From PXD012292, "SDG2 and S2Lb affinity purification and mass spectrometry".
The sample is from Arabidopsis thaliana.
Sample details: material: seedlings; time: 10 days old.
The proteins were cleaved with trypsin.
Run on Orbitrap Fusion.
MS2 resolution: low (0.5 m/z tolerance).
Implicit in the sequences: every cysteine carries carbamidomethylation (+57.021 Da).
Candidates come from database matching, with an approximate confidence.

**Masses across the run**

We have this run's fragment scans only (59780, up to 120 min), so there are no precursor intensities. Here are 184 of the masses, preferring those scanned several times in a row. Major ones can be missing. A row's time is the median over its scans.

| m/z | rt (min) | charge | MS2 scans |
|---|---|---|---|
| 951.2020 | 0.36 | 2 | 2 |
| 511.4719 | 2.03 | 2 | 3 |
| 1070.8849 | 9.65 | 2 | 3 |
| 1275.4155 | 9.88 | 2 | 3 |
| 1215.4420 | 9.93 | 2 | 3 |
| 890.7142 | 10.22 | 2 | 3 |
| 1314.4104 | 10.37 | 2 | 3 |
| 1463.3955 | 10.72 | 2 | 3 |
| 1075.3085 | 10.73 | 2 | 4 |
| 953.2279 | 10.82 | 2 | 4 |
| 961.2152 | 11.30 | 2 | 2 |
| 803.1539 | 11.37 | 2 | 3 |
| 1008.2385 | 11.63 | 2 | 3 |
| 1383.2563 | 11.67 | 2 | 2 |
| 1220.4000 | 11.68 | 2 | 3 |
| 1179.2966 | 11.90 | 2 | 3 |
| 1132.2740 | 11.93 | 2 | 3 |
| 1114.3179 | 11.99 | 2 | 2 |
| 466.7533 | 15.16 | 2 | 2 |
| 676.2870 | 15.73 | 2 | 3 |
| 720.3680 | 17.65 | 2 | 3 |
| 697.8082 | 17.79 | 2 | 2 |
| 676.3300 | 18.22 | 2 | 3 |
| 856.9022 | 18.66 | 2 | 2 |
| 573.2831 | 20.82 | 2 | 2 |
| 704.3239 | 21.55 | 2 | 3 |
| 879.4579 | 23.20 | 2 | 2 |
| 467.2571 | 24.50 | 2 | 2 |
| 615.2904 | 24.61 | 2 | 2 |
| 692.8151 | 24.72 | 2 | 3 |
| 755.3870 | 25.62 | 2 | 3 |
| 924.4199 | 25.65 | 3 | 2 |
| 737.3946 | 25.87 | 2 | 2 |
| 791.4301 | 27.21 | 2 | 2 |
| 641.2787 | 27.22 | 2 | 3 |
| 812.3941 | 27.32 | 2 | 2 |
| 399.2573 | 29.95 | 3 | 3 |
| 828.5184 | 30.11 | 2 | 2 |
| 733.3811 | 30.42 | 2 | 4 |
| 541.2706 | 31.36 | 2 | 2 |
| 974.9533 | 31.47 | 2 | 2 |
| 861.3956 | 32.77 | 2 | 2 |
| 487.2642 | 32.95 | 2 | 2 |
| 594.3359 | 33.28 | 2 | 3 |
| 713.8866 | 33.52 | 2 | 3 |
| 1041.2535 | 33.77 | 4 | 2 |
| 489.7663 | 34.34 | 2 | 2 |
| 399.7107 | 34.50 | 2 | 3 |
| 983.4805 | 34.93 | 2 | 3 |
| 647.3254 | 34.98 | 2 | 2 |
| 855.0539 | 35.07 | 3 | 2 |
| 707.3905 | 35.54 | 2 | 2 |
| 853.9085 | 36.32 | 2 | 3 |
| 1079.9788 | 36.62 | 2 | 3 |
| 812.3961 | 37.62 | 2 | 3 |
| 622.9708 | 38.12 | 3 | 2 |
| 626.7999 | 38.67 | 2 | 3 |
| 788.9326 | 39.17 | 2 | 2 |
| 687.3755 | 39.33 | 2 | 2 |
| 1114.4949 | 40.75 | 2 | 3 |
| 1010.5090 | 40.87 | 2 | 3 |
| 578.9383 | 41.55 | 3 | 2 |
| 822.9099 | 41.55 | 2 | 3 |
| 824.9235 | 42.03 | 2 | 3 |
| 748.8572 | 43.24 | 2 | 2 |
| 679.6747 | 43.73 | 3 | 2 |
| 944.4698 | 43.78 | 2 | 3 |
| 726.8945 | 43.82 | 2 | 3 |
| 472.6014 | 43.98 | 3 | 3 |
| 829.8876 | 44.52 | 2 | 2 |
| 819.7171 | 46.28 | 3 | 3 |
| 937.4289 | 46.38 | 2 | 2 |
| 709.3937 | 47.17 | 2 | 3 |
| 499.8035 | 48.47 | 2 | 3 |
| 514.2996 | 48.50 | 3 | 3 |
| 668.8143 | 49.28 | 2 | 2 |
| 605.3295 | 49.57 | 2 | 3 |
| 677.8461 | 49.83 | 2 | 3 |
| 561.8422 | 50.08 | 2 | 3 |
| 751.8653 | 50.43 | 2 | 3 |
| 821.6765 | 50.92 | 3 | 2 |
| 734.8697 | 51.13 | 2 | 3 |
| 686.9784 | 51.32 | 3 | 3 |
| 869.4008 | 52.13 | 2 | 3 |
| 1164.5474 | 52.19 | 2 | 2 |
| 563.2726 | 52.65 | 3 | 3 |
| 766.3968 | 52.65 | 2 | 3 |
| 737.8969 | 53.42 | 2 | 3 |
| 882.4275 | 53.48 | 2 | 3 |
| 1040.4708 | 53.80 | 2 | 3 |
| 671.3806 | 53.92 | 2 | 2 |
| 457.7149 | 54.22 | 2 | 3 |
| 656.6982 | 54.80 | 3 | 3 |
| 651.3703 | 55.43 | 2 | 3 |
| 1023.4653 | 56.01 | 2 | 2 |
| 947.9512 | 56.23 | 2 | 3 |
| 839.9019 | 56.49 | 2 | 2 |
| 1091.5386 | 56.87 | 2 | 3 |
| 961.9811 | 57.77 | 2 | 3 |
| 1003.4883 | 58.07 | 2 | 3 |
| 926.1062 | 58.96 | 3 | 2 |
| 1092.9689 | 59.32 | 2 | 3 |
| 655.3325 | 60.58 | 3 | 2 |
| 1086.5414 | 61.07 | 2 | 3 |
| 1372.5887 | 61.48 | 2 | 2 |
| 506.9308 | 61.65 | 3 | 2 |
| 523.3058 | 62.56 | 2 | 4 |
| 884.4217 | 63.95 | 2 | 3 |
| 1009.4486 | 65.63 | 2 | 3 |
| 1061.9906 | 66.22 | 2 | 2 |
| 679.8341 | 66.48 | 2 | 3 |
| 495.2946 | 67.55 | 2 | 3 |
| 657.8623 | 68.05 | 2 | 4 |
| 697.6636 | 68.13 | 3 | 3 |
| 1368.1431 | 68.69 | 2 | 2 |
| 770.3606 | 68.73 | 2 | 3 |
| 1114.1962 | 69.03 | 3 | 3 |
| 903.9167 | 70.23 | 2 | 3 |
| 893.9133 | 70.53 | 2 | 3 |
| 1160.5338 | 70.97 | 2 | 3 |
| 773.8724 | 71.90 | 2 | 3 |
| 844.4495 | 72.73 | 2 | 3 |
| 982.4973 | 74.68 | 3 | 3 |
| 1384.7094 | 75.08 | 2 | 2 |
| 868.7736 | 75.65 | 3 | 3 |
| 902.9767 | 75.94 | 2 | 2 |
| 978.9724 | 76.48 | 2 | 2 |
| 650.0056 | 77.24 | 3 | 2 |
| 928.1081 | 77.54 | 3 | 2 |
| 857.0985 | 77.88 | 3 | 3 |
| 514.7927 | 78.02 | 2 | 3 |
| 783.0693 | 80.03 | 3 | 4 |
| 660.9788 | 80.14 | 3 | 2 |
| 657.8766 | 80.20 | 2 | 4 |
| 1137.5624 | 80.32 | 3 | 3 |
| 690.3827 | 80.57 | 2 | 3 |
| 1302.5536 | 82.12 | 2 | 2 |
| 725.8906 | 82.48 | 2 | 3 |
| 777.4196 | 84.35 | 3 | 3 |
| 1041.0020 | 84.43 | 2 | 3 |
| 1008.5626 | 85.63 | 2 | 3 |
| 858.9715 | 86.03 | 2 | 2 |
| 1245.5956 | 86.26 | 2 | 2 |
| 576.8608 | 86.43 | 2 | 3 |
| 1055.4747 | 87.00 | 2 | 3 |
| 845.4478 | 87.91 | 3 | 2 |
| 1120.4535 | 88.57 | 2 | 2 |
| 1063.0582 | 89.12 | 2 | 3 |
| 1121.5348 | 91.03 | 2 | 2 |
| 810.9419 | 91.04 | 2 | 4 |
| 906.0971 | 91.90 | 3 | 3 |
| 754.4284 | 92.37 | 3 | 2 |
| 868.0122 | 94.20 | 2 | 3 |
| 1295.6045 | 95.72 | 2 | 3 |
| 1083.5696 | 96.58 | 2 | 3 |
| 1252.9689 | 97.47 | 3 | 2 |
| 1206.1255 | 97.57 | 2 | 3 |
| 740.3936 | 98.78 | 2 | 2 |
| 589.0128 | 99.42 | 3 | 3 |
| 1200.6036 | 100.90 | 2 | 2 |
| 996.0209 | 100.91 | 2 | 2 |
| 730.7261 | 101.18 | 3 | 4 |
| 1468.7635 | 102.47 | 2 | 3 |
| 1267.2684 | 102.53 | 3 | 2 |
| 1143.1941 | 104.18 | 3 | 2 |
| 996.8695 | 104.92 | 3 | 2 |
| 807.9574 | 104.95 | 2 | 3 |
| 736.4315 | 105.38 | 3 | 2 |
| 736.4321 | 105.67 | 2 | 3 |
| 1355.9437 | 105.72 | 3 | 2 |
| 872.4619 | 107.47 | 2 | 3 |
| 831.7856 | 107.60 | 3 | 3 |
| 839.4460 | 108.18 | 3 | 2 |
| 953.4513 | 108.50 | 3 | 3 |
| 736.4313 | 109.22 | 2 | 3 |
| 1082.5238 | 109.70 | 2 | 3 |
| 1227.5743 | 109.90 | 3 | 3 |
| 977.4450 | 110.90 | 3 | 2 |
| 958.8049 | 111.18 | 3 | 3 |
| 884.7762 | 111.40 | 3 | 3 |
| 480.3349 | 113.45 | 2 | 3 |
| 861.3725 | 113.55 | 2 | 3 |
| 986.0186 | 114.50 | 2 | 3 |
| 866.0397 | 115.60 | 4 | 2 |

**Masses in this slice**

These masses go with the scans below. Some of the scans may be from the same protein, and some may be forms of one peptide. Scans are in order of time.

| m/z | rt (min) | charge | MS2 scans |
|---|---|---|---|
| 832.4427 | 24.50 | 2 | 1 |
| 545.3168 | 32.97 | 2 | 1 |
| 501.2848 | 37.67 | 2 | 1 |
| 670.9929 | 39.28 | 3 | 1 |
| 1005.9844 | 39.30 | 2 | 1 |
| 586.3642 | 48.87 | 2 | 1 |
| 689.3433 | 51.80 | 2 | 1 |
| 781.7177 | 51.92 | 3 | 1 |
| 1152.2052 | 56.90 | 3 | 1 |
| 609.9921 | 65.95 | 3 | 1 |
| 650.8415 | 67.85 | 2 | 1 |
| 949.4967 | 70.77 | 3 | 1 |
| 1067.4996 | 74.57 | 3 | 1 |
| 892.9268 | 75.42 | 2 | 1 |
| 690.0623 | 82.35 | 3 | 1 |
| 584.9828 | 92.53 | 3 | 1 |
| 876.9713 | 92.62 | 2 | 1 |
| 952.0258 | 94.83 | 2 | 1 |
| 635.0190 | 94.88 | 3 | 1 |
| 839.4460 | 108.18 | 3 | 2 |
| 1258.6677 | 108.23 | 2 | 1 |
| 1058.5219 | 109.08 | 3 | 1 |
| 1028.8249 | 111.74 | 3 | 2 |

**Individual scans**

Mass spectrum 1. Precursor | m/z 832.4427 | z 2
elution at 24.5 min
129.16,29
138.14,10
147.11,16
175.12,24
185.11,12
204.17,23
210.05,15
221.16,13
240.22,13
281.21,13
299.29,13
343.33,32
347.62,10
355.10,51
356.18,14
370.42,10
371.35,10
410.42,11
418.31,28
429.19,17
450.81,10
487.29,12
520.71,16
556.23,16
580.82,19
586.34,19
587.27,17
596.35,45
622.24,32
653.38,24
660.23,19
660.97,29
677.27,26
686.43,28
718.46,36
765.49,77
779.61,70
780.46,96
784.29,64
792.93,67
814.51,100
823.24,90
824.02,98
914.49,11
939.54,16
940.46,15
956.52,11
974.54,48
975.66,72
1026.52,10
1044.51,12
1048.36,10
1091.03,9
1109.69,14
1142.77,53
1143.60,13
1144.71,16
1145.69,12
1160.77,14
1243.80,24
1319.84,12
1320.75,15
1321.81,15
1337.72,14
Peak assignments:
y1 +R	175.12
y3 +PA	343.33
y9	939.54
y11 +GL	1109.69
y13 +PL	1319.84
b10	1026.52
b2-H2O	240.22
parent-H2O 2+	823.24
Best hit: KESPLGLATESAHPAR - fairly high
Source protein: H/ACA ribonucleoprotein complex subunit 3-like protein (At2g20490, Q93XX8)

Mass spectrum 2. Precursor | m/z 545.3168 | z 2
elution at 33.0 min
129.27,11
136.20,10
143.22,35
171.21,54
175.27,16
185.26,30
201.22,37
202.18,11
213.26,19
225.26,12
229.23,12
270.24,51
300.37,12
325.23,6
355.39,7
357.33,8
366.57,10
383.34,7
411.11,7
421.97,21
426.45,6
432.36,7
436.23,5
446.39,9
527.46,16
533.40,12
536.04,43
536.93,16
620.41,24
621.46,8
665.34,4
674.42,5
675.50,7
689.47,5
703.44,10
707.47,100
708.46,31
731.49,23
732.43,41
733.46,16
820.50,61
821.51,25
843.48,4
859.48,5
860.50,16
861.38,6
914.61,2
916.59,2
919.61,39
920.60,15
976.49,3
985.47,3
Peak assignments:
y1 +R	175.27
y4 +SLA	446.39
y5 +S	533.40
y6 +S	620.41
y7 +S	707.47
y8 +I	820.50
y8 2+	411.11
y9 +V	919.61
b2 +AV	171.21
b3 +V	270.24
b4 +I	383.34
b8	731.49
y2-NH3	229.23
y7-H2O	689.47
a2	143.22
a4	355.39
a8	703.44
parent-H2O 2+	536.04
y6 13C	621.46
y7 13C	708.46
y8 13C	821.51
y9 13C	920.60
Best hit: AVVISSSSLAR - high
Source protein: Cytochrome P450 81F4 (CYP81F4, Q9SZU1)

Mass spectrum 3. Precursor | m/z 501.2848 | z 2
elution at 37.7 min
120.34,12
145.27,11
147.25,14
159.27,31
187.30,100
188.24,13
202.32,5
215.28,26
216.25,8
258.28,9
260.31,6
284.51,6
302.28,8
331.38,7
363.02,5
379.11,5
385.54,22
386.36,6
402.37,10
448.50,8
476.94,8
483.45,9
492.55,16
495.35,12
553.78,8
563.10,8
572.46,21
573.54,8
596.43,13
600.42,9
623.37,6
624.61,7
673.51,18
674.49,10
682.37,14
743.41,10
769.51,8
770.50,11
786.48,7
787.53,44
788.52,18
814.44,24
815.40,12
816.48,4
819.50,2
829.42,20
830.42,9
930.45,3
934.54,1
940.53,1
Peak assignments:
y1 +K	147.25
y2 +I	260.31
y3 +A	331.38
y4 +A	402.37
y6 +AV	572.46
y7 +T	673.51
y8 +N	787.53
b2 +DV	215.28
b6	600.42
y8-H2O	769.51
y8-NH3	770.50
a2	187.30
parent-H2O 2+	492.55
y6 13C	573.54
y7 13C	674.49
y8 13C	788.52
Best hit: DVNTAVAAIK - high
Source protein: Tubulin alpha-1 chain (TUBA1, P11139)

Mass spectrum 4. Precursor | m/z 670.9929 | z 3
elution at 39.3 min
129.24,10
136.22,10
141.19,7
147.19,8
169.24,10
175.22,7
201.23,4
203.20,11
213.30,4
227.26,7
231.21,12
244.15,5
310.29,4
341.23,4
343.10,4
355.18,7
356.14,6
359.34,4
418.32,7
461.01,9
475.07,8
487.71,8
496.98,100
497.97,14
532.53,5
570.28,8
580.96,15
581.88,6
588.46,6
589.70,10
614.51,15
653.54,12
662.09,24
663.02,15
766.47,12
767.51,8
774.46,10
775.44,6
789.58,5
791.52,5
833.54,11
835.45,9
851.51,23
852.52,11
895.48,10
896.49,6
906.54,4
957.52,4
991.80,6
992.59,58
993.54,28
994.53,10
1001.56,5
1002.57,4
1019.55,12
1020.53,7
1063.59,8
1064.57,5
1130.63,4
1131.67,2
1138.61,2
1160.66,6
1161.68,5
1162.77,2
Peak assignments:
y1 +K	147.19
y2 +Y	310.29
y6	766.47
y7 +E	895.48
y8 +P	992.59
y8 2+	496.98
y9 +A	1063.59
y9 2+	532.53
y10 +P	1160.66
y10 2+	580.96
b2 +TE	231.21
b8 2+	475.07
b9 +A	1019.55
y1-H2O	129.24
b7-H2O	833.54
b9-H2O	1001.56
b11-H2O 2+	614.51
a2	203.20
b7 or b15 2+	851.51
imm(Y)	136.22
y7 13C	896.49
y8 13C	993.54
b9 13C	1020.53
y9 13C	1064.57
y10 13C	1161.68
Best hit: TEYKESLPAPENNDLYK - high
Source protein: glucan endo-1,3-beta-D-glucosidase (At3g07320, A0A654F4Y2)

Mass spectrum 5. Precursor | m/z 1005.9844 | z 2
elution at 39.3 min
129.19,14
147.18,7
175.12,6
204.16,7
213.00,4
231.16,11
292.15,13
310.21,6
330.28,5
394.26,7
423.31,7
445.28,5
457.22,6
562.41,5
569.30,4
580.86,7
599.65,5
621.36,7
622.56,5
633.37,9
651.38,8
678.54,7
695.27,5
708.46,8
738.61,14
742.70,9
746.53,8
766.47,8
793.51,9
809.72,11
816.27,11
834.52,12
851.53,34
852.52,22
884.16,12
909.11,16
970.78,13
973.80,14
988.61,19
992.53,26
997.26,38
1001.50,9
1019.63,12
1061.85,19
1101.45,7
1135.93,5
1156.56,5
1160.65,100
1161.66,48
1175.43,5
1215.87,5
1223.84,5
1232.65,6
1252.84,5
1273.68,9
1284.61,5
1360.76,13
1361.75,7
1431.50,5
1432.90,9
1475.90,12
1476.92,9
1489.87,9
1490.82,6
Same neutral mass as scan 4, at another charge and at about the same time. Recurring here: scan 4's b2, b9, y1, y2, y6, y8, y10 and y10 2+.
Peak assignments:
y1 +K	147.18
y2 +Y	310.21
y3 +L	423.31
y6 +NND	766.47
y8 +PE	992.53
y10 +PA	1160.65
y10 2+	580.86
y11 +L	1273.68
y12 +S	1360.76
y13 +E	1489.87
y14 2+ +K	809.72
b2 +TE	231.16
b3 +Y	394.26
b5 +KE	651.38
b6 +S	738.61
b7 +L	851.53
b9 +PA	1019.63
y1-H2O	129.19
y2-H2O	292.15
b5-H2O	633.37
b7-NH3	834.52
b9-H2O	1001.50
parent-H2O 2+	997.26
b7 13C	852.52
y10 13C	1161.66
y12 13C	1361.75
y13 13C	1490.82
Best hit: TEYKESLPAPENNDLYK - high
Source protein: glucan endo-1,3-beta-D-glucosidase (At3g07320, A0A654F4Y2)

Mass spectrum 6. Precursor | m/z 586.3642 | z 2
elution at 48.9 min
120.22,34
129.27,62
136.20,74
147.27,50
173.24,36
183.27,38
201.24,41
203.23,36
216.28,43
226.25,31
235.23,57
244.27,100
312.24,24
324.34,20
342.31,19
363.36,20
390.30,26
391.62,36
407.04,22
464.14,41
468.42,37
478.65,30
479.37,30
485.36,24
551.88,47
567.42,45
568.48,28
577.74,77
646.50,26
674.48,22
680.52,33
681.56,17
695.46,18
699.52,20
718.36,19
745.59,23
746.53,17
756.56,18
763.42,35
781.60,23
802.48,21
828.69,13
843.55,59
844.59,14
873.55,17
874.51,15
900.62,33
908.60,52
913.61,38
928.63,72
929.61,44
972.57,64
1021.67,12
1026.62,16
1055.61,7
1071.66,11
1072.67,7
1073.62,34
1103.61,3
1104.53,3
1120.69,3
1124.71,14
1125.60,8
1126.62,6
Peak assignments: -
Best hit: unknown

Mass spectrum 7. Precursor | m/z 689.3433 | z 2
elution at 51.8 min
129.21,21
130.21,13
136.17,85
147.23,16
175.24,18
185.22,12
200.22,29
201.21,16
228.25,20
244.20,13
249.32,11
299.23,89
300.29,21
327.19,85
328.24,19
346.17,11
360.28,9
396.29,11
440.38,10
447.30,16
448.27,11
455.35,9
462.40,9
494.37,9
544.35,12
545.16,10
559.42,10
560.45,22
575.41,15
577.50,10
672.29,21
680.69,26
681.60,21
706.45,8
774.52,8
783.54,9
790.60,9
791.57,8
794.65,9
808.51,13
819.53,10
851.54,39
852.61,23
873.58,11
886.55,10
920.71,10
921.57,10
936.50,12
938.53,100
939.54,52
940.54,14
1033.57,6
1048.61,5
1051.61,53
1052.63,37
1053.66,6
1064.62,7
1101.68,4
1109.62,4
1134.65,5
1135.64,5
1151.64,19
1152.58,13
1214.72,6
Peak assignments:
y1 +R	175.24
y3 +AN	360.28
y4 +S	447.30
y5 +L	560.45
y8 +YGA	851.54
y9 +S	938.53
y10 +I	1051.61
y11 +Y	1214.72
b2 +YY	327.19
b3 +I	440.38
y10-H2O	1033.57
b5-H2O	672.29
a2	299.23
parent-H2O 2+	680.69
y8 13C	852.61
y9 13C	939.54
y10 13C	1052.63
Best hit: YYISYGALSANR - high
Source protein: Protein RALF-like 34 (RALFL34, Q9FHA6)

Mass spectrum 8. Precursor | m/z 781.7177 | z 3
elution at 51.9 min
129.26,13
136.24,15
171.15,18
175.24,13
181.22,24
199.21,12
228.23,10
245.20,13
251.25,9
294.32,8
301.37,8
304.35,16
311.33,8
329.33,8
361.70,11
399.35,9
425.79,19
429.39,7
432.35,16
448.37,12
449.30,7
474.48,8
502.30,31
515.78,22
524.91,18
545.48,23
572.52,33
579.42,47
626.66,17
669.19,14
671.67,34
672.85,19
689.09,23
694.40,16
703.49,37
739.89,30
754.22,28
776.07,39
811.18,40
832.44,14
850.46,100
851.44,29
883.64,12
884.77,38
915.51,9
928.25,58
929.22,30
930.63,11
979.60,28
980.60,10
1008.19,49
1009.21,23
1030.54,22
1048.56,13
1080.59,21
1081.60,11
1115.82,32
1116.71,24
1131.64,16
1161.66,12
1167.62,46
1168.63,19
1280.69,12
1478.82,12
Peak assignments:
y1 +R	175.24
y5	579.42
y6 +D	694.40
y12 2+	669.19
y14 2+ +GL	754.22
y15 2+ +N	811.18
y16 2+ +F	884.77
y17 2+ +S	928.25
y18 2+ +C	1008.19
y21 2+ +GGT	1115.82
b2 +IG	171.15
b3 +G	228.23
b4 +T	329.33
parent-H2O 3+	776.07
imm(Y)	136.24
Best hit: IGGTCSFNGLATQTIKDPSYGR - high
Source protein: glucan endo-1,3-beta-D-glucosidase (At3g07320, A0A654F4Y2)

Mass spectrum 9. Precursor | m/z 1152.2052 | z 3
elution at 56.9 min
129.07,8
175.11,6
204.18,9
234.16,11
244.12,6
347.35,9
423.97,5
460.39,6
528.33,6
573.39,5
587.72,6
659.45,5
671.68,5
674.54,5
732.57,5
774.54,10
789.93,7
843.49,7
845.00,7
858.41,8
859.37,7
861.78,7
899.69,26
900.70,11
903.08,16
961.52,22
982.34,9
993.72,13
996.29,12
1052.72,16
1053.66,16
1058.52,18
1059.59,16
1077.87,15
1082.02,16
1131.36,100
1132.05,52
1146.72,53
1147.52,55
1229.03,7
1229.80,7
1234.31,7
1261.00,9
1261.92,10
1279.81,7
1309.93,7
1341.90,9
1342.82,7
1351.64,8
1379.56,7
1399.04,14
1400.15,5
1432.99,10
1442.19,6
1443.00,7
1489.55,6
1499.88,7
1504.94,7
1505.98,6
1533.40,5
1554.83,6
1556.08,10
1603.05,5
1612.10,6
Peak assignments:
y2 +SK	234.16
y3 +I	347.35
y4 +L	460.39
y5 +L	573.39
y6 +T	674.54
y15	1351.64
y18 2+ +HSL	845.00
y27 2+	1399.04
b6	659.45
b7 +D	774.54
b12	1379.56
b17 2+	996.29
b18 2+ +L	1052.72
b28 3+	961.52
y1-H2O	129.07
a10	1147.52
y23-NH3 2+ or y23-H2O 2+	1132.05
y25 2+ or b24 2+	1261.00
Best hit: KEAENSDCLQGFQVCHSLGGGTGSGM[+15.9949]GTLLISK - fairly high
Source protein: Tubulin beta-4 chain (TUBB4, P24636)

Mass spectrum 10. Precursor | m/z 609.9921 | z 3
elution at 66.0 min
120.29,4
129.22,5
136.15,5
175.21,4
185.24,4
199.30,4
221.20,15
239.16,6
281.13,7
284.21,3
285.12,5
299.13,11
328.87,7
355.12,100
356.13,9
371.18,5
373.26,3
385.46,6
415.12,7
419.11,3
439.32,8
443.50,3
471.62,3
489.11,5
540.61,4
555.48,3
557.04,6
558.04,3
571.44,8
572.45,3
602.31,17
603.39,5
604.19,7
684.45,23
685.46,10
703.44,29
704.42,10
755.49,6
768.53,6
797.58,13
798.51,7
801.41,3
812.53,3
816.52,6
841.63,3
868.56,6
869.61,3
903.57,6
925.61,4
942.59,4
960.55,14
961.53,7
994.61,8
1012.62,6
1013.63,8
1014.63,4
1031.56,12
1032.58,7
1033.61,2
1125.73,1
Peak assignments:
y1 +R	175.21
y3 +YT	439.32
y4 +Y	602.31
y5 +T	703.44
y6 +L	816.52
y7 +S	903.57
y8 +G	960.55
y9 +A	1031.56
b5	571.44
b6 +I	684.45
b7 +I	797.58
b8 +A	868.56
b9 +G	925.61
b10 +S	1012.62
b11 +L	1125.73
y9-H2O	1013.63
b10-H2O	994.61
imm(Y)	136.15
b5 13C	572.45
y4 13C	603.39
b6 13C	685.46
y5 13C	704.42
b8 13C	869.61
y8 13C	961.53
y9-H2O 13C	1014.63
y9 13C	1032.58
Best hit: GIREDIIAGSLTYYTR - high
Source protein: BTB/POZ domain-containing protein At1g30440 (At1g30440, Q9S9Q9)

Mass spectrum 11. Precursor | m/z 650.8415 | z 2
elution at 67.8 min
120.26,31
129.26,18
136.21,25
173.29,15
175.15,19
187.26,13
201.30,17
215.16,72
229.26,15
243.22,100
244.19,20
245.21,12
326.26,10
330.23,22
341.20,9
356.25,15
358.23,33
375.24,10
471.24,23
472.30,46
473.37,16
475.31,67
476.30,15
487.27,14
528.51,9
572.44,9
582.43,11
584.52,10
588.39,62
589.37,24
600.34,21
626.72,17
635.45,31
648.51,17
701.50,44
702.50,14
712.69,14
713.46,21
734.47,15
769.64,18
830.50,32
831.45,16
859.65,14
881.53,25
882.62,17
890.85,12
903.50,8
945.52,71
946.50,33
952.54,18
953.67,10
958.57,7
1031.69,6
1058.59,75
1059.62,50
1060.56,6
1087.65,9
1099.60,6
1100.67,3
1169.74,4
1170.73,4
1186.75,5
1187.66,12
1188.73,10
Peak assignments:
y1 +R	175.15
y4 +GQD	475.31
y5 +I	588.39
y6 +I	701.50
y7 +E	830.50
y8 +D	945.52
y9 +I	1058.59
y10 +E	1187.66
b2 +LE	243.22
b3 +I	356.25
b4 +D	471.24
b5 +E	600.34
b6 +I	713.46
y10-H2O	1169.74
y10-NH3	1170.73
b5-H2O	582.43
a2	215.16
y4 13C	476.30
y5 13C	589.37
y6 13C	702.50
y7 13C	831.45
y8 13C	946.50
y9 13C	1059.62
y10 13C	1188.73
Best hit: LEIDEIIGQDR - high
Source protein: Cytochrome P450 81F4 (CYP81F4, Q9SZU1)

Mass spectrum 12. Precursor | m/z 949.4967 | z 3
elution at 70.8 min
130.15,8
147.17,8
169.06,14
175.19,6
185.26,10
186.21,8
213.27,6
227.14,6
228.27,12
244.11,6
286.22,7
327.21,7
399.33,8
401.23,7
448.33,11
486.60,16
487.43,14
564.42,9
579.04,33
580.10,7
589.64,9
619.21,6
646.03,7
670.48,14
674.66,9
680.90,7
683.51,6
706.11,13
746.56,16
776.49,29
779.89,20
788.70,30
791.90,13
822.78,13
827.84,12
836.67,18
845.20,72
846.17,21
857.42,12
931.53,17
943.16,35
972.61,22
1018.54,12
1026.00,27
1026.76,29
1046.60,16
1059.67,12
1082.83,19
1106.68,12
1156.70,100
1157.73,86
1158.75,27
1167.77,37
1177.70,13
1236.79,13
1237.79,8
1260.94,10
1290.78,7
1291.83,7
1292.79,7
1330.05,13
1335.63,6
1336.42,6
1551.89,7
Peak assignments:
y1 +K	147.17
y4 2+ +NLI	244.11
y9	972.61
y10 +S	1059.67
y11 +P	1156.70
y11 2+	579.04
b4	448.33
b11	1177.70
b11 2+	589.64
b12 +L	1290.78
b12 2+	646.03
b13 2+ +G	674.66
b16 2+ +NNL	845.20
b24 2+	1236.79
y1-NH3	130.15
y8-H2O	857.42
y13-H2O 2+	683.51
b15 2+ or y7	788.70
parent-H2O 3+	943.16
y11 13C	1157.73
b12 13C	1291.83
Best hit: FSGRPGINYGQLGNNLPSPSDSVNLIK at M+2 - fairly high
Source protein: glucan endo-1,3-beta-D-glucosidase (At3g07320, A0A654F4Y2)

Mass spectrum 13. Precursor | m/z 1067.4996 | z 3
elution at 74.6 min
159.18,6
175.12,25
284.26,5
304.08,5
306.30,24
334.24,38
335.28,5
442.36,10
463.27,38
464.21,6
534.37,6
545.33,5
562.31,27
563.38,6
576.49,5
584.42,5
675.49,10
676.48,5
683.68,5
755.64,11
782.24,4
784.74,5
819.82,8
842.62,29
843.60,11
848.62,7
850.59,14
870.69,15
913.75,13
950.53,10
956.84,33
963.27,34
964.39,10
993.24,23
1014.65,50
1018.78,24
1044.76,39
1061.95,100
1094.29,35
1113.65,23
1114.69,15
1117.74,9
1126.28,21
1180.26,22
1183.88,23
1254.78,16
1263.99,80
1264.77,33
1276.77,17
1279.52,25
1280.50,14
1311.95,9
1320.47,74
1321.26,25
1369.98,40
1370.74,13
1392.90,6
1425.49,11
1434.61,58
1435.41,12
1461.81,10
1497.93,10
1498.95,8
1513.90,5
Peak assignments:
y1 +R	175.12
y2 +E	304.08
y4 +QL	545.33
y6 +PL	755.64
y7 +S	842.62
y9 +GD	1014.65
y10 +V	1113.65
y11 +Y	1276.77
y13 +GQ	1461.81
y14 2+ +T	782.24
y15 2+ +H	850.59
y18 2+ +GID	993.24
y20 2+ +EH	1126.28
y21 2+ +D	1183.88
y22 2+ +C	1263.99
y23 2+ +I	1320.47
y24 2+ +V	1369.98
y24 3+	913.75
y25 2+ +E	1434.61
y25 3+	956.84
y26 3+ +W	1018.78
b2 +FW	334.24
b3 +E	463.27
b4 +V	562.31
b5 +I	675.49
b7 +CD	950.53
b13 2+	819.82
b14 2+ +T	870.69
b16 2+ +GQ	963.27
b17 2+ +Y	1044.76
b18 2+ +V	1094.29
b20 2+ +GD	1180.26
b22 3+ +SP	848.62
b24 2+ +LQ	1392.90
b26 2+ +LE	1513.90
y22-H2O 2+	1254.78
a2	306.30
a4	534.37
imm(W)	159.18
b3 13C	464.21
b4 13C	563.38
b5 13C	676.48
y7 13C	843.60
y10 13C	1114.69
Best hit: FWEVICDEHGIDHTGQYVGDSPLQLER - high
Source protein: Tubulin beta-4 chain (TUBB4, P24636)

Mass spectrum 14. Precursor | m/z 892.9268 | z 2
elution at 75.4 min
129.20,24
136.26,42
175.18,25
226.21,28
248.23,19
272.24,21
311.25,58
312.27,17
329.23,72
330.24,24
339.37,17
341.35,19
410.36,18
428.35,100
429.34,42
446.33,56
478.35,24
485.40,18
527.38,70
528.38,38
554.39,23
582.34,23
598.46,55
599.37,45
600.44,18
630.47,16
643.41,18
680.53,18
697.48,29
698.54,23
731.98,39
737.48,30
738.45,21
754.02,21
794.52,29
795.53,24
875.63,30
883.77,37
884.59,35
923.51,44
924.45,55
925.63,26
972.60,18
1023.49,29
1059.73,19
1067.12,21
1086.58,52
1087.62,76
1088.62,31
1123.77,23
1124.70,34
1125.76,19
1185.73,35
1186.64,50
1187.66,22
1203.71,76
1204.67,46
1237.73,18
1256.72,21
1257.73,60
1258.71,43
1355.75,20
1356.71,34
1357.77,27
Peak assignments:
y1 +R	175.18
y6	630.47
y9 +NDI	972.60
y10 +S	1059.73
y12 +GS	1203.71
y14 2+ +GV	680.53
y15 2+ +F	754.02
b5	582.34
a5	554.39
parent-H2O 2+	883.77
y12 13C	1204.67
Best hit: YDFGVGSSNDIDLAVGR - medium
Source protein: Vacuolar sorting protein 18 (VPS18, F4IDS7), if the peptide is right

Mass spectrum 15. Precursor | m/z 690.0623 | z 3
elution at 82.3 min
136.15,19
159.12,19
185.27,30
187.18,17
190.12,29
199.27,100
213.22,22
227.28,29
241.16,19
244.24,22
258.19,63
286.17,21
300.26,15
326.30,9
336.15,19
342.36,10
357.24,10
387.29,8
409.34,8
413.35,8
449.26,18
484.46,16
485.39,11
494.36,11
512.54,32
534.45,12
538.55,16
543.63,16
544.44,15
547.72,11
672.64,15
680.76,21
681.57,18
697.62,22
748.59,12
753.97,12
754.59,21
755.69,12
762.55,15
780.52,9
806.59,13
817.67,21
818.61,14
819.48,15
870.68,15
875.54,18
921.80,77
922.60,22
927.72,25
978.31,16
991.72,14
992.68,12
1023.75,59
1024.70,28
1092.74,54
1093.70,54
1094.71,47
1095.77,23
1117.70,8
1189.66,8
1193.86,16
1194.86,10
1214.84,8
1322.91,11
Peak assignments:
y2 +PK	244.24
y3 +L	357.24
y9	1023.75
y9 2+	512.54
y11 +VA	1193.86
y12 +E	1322.91
y13 2+ +A	697.62
y14 2+ +L	753.97
y17 2+ +DGY	921.80
y18 2+ +I	978.31
b2 +LI	227.28
b3 +D	342.36
b8	875.54
a2	199.27
imm(Y)	136.15
y9 13C	1024.70
y11 13C	1194.86
Best hit: LIDGYLAEVAPDVNLKLPK - high
Source protein: BTB/POZ domain-containing protein At1g30440 (At1g30440, Q9S9Q9)

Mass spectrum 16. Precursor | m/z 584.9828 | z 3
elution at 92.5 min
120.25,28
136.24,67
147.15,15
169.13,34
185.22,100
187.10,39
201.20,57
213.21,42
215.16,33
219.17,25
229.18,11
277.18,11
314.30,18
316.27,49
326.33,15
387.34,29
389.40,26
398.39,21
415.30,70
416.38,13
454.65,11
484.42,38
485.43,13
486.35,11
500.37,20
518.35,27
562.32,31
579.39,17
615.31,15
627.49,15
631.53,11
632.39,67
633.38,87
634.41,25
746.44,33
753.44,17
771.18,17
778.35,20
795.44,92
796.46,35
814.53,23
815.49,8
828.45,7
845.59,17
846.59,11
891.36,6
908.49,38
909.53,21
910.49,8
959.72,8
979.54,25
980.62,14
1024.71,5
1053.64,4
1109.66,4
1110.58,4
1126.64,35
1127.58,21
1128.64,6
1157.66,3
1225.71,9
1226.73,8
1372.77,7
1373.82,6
Peak assignments:
y1 +K	147.15
y3 +NQ	389.40
y4 +E	518.35
y5 +N	632.39
y6 +Y	795.44
y6 2+	398.39
y7 +L	908.49
y7 2+	454.65
y8 +A	979.54
y9 +F	1126.64
y10 +V	1225.71
y11 +F	1372.77
y13 2+ +PA	771.18
b2 +VL	213.21
b6	627.49
b6 2+	314.30
b8 +FA	845.59
y5-NH3	615.31
y6-NH3	778.35
y9-NH3	1109.66
a2	185.22
a5 or y4-H2O	500.37
parent-H2O 3+	579.39
imm(F)	120.25
imm(Y)	136.24
y6 13C	796.46
b8 13C	846.59
y7 13C	909.53
y8 13C	980.62
y9-NH3 13C	1110.58
y9 13C	1127.58
y10 13C	1226.73
y11 13C	1373.82
Best hit: VLPAFVFALYNENQK - high
Source protein: glucan endo-1,3-beta-D-glucosidase (At3g07320, A0A654F4Y2)

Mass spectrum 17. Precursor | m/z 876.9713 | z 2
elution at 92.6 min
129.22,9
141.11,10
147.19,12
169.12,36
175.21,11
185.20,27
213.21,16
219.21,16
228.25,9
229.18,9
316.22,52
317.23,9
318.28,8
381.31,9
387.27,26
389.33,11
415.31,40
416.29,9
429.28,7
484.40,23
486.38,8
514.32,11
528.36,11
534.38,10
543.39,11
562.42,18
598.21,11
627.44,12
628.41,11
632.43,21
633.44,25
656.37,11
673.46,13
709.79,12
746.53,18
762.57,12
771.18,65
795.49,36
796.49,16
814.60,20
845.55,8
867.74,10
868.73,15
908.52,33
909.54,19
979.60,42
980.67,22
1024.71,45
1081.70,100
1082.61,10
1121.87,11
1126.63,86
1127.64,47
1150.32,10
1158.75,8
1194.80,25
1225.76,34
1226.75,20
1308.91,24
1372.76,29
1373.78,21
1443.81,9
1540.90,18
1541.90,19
Same neutral mass as scan 16, at another charge and at about the same time. Shared peaks include scan 16's y5, y6, y7, y8, y9, y10, y11 and y13 2+.
Peak assignments:
y1 +K	147.19
y3 +NQ	389.33
y5 +NE	632.43
y6 +Y	795.49
y7 +L	908.52
y8 +A	979.60
y9 +F	1126.63
y10 +V	1225.76
y11 +F	1372.76
y12 +A	1443.81
y13 +P	1540.90
y13 2+	771.18
b2 +VL	213.21
b4 +PA	381.31
b5 +F	528.36
b6 +V	627.44
b8 +FA	845.55
b10 +LY	1121.87
y1-H2O	129.22
a2	185.20
a7	746.53
y6 13C	796.49
y7 13C	909.54
y8 13C	980.67
y9 13C	1127.64
y10 13C	1226.75
y11 13C	1373.78
y13 13C	1541.90
Best hit: VLPAFVFALYNENQK - high
Source protein: glucan endo-1,3-beta-D-glucosidase (At3g07320, A0A654F4Y2)

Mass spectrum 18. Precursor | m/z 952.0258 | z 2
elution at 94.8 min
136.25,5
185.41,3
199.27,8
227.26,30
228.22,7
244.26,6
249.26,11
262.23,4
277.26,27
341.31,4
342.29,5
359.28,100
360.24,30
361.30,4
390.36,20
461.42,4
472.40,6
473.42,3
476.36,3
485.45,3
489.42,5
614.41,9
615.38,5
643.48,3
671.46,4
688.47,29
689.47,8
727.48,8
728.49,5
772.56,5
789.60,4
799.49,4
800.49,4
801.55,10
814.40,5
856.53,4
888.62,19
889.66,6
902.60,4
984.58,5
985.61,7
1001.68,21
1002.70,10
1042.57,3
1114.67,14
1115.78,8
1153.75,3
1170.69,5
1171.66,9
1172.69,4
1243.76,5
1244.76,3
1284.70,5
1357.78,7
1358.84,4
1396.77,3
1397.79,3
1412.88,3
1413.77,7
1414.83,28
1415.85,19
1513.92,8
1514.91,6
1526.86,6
Peak assignments:
y4	476.36
y6 +PD	688.47
y7 +L	801.55
y8 +S	888.62
y9 +L	1001.68
y10 +I	1114.67
y11 +E	1243.76
y12 +N	1357.78
y13 +G	1414.83
y14 +V	1513.92
b2 +YL	277.26
b3 +L	390.36
b4 +V	489.42
b7 +GNE	789.60
b8 +I	902.60
b14	1514.91
y6-NH3	671.46
y9-NH3	984.58
y13-H2O	1396.77
b4-NH3	472.40
b6-NH3	643.48
b7-NH3	772.56
a2	249.26
a4	461.42
y6 13C	689.47
y8 13C	889.66
y9 13C	1002.70
y10 13C	1115.78
y11 13C	1244.76
y12 13C	1358.84
y13 13C	1415.85
Best hit: YLLVGNEILSLPDSELK - high
Source protein: glucan endo-1,3-beta-D-glucosidase (At3g07320, A0A654F4Y2)

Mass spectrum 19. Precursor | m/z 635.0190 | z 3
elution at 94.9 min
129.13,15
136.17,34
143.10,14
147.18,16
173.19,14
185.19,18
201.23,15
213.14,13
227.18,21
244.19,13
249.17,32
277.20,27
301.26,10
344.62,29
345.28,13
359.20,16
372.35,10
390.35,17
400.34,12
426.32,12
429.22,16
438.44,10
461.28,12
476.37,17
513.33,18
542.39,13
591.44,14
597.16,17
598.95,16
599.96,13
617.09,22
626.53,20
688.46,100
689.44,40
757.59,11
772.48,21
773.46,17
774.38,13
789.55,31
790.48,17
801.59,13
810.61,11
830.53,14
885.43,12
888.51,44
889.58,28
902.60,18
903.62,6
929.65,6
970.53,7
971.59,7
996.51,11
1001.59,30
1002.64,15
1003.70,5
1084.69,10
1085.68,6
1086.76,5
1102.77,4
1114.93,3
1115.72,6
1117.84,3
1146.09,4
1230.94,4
The same neutral mass as scan 18, in a different charge state and at about the same time. Shared peaks include that scan's b3, b7, b8, y4, y6, y7, y8 and y9.
Peak assignments:
y1 +K	147.18
y4 +SEL	476.37
y5 +D	591.44
y6 +P	688.46
y7 +L	801.59
y8 +S	888.51
y9 +L	1001.59
y14 2+	757.59
b2 +YL	277.20
b3 +L	390.35
b7	789.55
b8 +I	902.60
b10 +LS	1102.77
y1-H2O	129.13
b7-NH3	772.48
b10-H2O	1084.69
a2	249.17
b3-H2O or y3-NH3	372.35
imm(Y)	136.17
y6 13C	689.44
b7 13C	790.48
y8 13C	889.58
b8 13C	903.62
y9 13C	1002.64
Best hit: YLLVGNEILSLPDSELK - high
Source protein: glucan endo-1,3-beta-D-glucosidase (At3g07320, A0A654F4Y2)

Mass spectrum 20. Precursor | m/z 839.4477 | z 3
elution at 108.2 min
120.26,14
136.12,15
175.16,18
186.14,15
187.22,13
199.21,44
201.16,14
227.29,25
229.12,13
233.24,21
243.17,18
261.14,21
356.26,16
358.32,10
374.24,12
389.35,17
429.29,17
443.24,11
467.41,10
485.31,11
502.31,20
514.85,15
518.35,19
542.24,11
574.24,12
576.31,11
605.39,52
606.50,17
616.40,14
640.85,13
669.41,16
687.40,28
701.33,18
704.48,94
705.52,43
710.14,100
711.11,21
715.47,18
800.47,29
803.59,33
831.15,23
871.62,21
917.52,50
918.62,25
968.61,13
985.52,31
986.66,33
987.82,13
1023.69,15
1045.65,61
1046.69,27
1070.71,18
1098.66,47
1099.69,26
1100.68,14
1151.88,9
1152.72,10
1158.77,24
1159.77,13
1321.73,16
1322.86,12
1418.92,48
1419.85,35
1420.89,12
Peak assignments:
y1 +R	175.16
y3 +TL	389.35
y4 +E	518.35
y5 +S	605.39
y6 +V	704.48
y7 +V	803.59
y8 +N	917.52
y9 +Q	1045.65
y10 +L	1158.77
y11 +Y	1321.73
y12 +P	1418.92
y12 2+	710.14
b2 +LI	227.29
b3 +E	356.26
b4 +E	485.31
b6 +SD	687.40
b7 +I	800.47
b8 +A	871.62
b9 +N	985.52
b10 +L	1098.66
b4-H2O	467.41
b6-H2O	669.41
b9-NH3	968.61
a2	199.21
imm(Y)	136.12
y5 13C	606.50
y6 13C	705.52
y8 13C	918.62
y9 13C	1046.69
b10 13C	1099.69
y10 13C	1159.77
y11 13C	1322.86
y12 13C	1419.85
Best hit: LIEESDIANLPYLQNVVSETLR - high
Source protein: Cytochrome P450 81F4 (CYP81F4, Q9SZU1)

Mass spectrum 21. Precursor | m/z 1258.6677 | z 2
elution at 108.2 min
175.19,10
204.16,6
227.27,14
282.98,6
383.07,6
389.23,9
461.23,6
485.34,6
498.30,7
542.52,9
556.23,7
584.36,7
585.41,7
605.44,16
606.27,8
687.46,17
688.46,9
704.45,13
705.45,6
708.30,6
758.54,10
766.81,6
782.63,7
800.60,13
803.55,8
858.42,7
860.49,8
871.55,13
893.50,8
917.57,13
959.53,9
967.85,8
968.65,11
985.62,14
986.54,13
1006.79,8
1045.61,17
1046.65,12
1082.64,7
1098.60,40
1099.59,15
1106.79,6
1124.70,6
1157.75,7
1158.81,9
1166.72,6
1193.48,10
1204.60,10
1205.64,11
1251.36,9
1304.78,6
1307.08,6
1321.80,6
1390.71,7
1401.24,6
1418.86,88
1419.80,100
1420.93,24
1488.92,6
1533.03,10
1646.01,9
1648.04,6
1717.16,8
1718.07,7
Same neutral mass as scan 20, at another charge and at about the same time. Shared peaks include that scan's y5, y6, y7, y8, y9, y10, y11 and y12.
Peak assignments:
y1 +R	175.19
y3 +TL	389.23
y5 +SE	605.44
y6 +V	704.45
y7 +V	803.55
y8 +N	917.57
y9 +Q	1045.61
y10 +L	1158.81
y11 +Y	1321.80
y12 +P	1418.86
y13 2+ +L	766.81
y14 +N	1646.01
y15 +A	1717.16
b2 +LI	227.27
b4 +EE	485.34
b7 +SDI	800.60
b8 +A	871.55
b9 +N	985.62
b10 +L	1098.60
y11-NH3	1304.78
b9-NH3	968.65
b6 or y6-NH3	687.46
y5 13C	606.27
y6 13C	705.45
y9 13C	1046.65
b10 13C	1099.59
y15 13C	1718.07
Best hit: LIEESDIANLPYLQNVVSETLR - high
Source protein: Cytochrome P450 81F4 (CYP81F4, Q9SZU1)

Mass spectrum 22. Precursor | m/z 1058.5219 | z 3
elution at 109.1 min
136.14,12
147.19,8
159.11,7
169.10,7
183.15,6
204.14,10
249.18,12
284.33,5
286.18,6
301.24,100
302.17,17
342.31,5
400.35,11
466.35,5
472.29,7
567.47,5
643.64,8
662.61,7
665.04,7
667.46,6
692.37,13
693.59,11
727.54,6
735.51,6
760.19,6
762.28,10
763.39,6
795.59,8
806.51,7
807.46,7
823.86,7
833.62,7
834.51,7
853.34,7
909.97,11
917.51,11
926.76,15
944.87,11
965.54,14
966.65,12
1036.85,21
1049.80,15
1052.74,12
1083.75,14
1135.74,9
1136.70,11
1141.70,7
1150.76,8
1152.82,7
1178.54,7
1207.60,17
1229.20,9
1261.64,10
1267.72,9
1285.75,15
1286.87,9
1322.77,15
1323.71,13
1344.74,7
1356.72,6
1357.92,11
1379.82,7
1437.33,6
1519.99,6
Peak assignments:
y1 +K	147.19
y2 +G	204.14
y3 +P	301.24
y4 +V	400.35
y8	833.62
y10 +SY	1083.75
y11 +W[+15.9949]	1285.75
y11 2+	643.64
y12 +A	1356.72
b10	1136.70
b11 +A	1207.60
b12 +D	1322.77
b14 2+ +PV	760.19
b15 2+ +A	795.59
b18 2+ +NNA	944.87
b26 2+	1437.33
y3-NH3	284.33
y11-H2O	1267.72
y17-H2O 2+	917.51
y21-H2O 2+	1135.74
y17 2+ or y25 3+	926.76
parent-H2O 3+	1052.74
imm(Y)	136.14
y11 13C	1286.87
b12 13C	1323.71
Best hit: GPIENLFDHLADPVANNAW[+15.9949]SYATNFVPGK - fairly high
Source protein: Chlorophyll a-b binding protein 2.2, chloroplastic (LHCB2.2, Q9S7J7)

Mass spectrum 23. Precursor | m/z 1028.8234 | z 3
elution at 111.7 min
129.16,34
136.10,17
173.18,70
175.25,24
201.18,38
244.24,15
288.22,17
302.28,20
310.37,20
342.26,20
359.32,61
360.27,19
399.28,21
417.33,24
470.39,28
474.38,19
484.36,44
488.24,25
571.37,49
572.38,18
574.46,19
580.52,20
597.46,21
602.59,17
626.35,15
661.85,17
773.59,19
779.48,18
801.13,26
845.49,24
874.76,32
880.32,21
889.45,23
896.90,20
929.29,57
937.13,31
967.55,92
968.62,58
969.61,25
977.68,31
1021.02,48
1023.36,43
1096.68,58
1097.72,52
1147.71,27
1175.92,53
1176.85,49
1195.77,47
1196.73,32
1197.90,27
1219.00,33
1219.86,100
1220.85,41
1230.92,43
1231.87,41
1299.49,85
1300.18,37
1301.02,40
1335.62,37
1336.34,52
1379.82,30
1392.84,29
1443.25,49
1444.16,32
Peak assignments:
y1 +R	175.25
y3 +PS	359.32
y4 +D	474.38
y5 +P	571.37
y8 +PWL	967.55
y8 2+	484.36
y9 +E	1096.68
y10 +V	1195.77
y12 +AL	1379.82
y21 2+	1175.92
y22 2+ +S	1219.00
y23 2+ +C	1299.49
b2 +SL	201.18
b3 +T	302.28
b4 +D	417.33
b5 +A	488.24
y2-H2O	244.24
y3-NH3	342.26
b4-H2O	399.28
b5-H2O	470.39
b14-H2O 2+	773.59
a2	173.18
y3 13C	360.27
y5 13C	572.38
y8 13C	968.62
y9 13C	1097.72
y10 13C	1196.73
Best hit: SLTDACSGCDIVFHAAALVEPWLPDPSR - high
Source protein: RNA helicase (AXX17_At4g38160, A0A178US90)

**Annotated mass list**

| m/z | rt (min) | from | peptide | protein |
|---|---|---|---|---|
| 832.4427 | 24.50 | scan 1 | KESPLGLATESAHPAR | At2g20490 |
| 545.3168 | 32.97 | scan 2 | AVVISSSSLAR | CYP81F4 |
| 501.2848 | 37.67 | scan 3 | DVNTAVAAIK | TUBA1 |
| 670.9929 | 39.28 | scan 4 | TEYKESLPAPENNDLYK | glucan endo-1,3-beta-D-glucosidase (A0A654F4Y2) |
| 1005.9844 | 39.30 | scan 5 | TEYKESLPAPENNDLYK | glucan endo-1,3-beta-D-glucosidase (A0A654F4Y2) |
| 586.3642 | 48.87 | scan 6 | unlabelled | - |
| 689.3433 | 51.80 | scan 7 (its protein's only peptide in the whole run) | YYISYGALSANR | RALFL34 (rests on one peptide) |
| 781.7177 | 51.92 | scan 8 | IGGTCSFNGLATQTIKDPSYGR | glucan endo-1,3-beta-D-glucosidase (A0A654F4Y2) |
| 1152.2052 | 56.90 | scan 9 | KEAENSDCLQGFQVCHSLGGGTGSGM[+15.9949]GTLLISK | TUBB4 |
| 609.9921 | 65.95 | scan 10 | GIREDIIAGSLTYYTR | At1g30440 |
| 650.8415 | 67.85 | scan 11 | LEIDEIIGQDR | CYP81F4 |
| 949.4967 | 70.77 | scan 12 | FSGRPGINYGQLGNNLPSPSDSVNLIK at M+2 | glucan endo-1,3-beta-D-glucosidase (A0A654F4Y2) |
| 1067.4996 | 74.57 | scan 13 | FWEVICDEHGIDHTGQYVGDSPLQLER | TUBB4 |
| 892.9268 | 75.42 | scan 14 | YDFGVGSSNDIDLAVGR (uncertain) | VPS18, if the peptide is right |
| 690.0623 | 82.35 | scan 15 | LIDGYLAEVAPDVNLKLPK | At1g30440 |
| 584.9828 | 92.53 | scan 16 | VLPAFVFALYNENQK | glucan endo-1,3-beta-D-glucosidase (A0A654F4Y2) |
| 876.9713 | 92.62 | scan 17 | VLPAFVFALYNENQK | glucan endo-1,3-beta-D-glucosidase (A0A654F4Y2) |
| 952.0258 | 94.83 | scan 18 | YLLVGNEILSLPDSELK | glucan endo-1,3-beta-D-glucosidase (A0A654F4Y2) |
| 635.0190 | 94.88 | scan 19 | YLLVGNEILSLPDSELK | glucan endo-1,3-beta-D-glucosidase (A0A654F4Y2) |
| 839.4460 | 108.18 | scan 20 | LIEESDIANLPYLQNVVSETLR | CYP81F4 |
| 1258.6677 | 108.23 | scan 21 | LIEESDIANLPYLQNVVSETLR | CYP81F4 |
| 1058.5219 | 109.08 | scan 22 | GPIENLFDHLADPVANNAW[+15.9949]SYATNFVPGK | LHCB2.2 |
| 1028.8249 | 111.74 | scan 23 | SLTDACSGCDIVFHAAALVEPWLPDPSR | RNA helicase (A0A178US90) |

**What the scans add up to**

- Scans 2, 11, 20 and 21: 3 peptides of Cytochrome P450 81F4 (CYP81F4, Q9SZU1). These scans cover residues 75-85 and 325-357 of its 501 residues.
- Scans 4, 5, 8, 12, 16, 17, 18 and 19: 5 peptides of glucan endo-1,3-beta-D-glucosidase (At3g07320, A0A654F4Y2). These scans cover residues 21-47, 112-128, 309-323, 351-367 and 431-452 of its 460 residues.
- Scans 9 and 13: 2 peptides of Tubulin beta-4 chain (TUBB4, P24636). These scans cover residues 20-46 and 122-154 of its 444 residues.
- Scans 10 and 15: 2 peptides of BTB/POZ domain-containing protein At1g30440 (At1g30440, Q9S9Q9). These scans cover residues 239-254 and 411-429 of its 665 residues.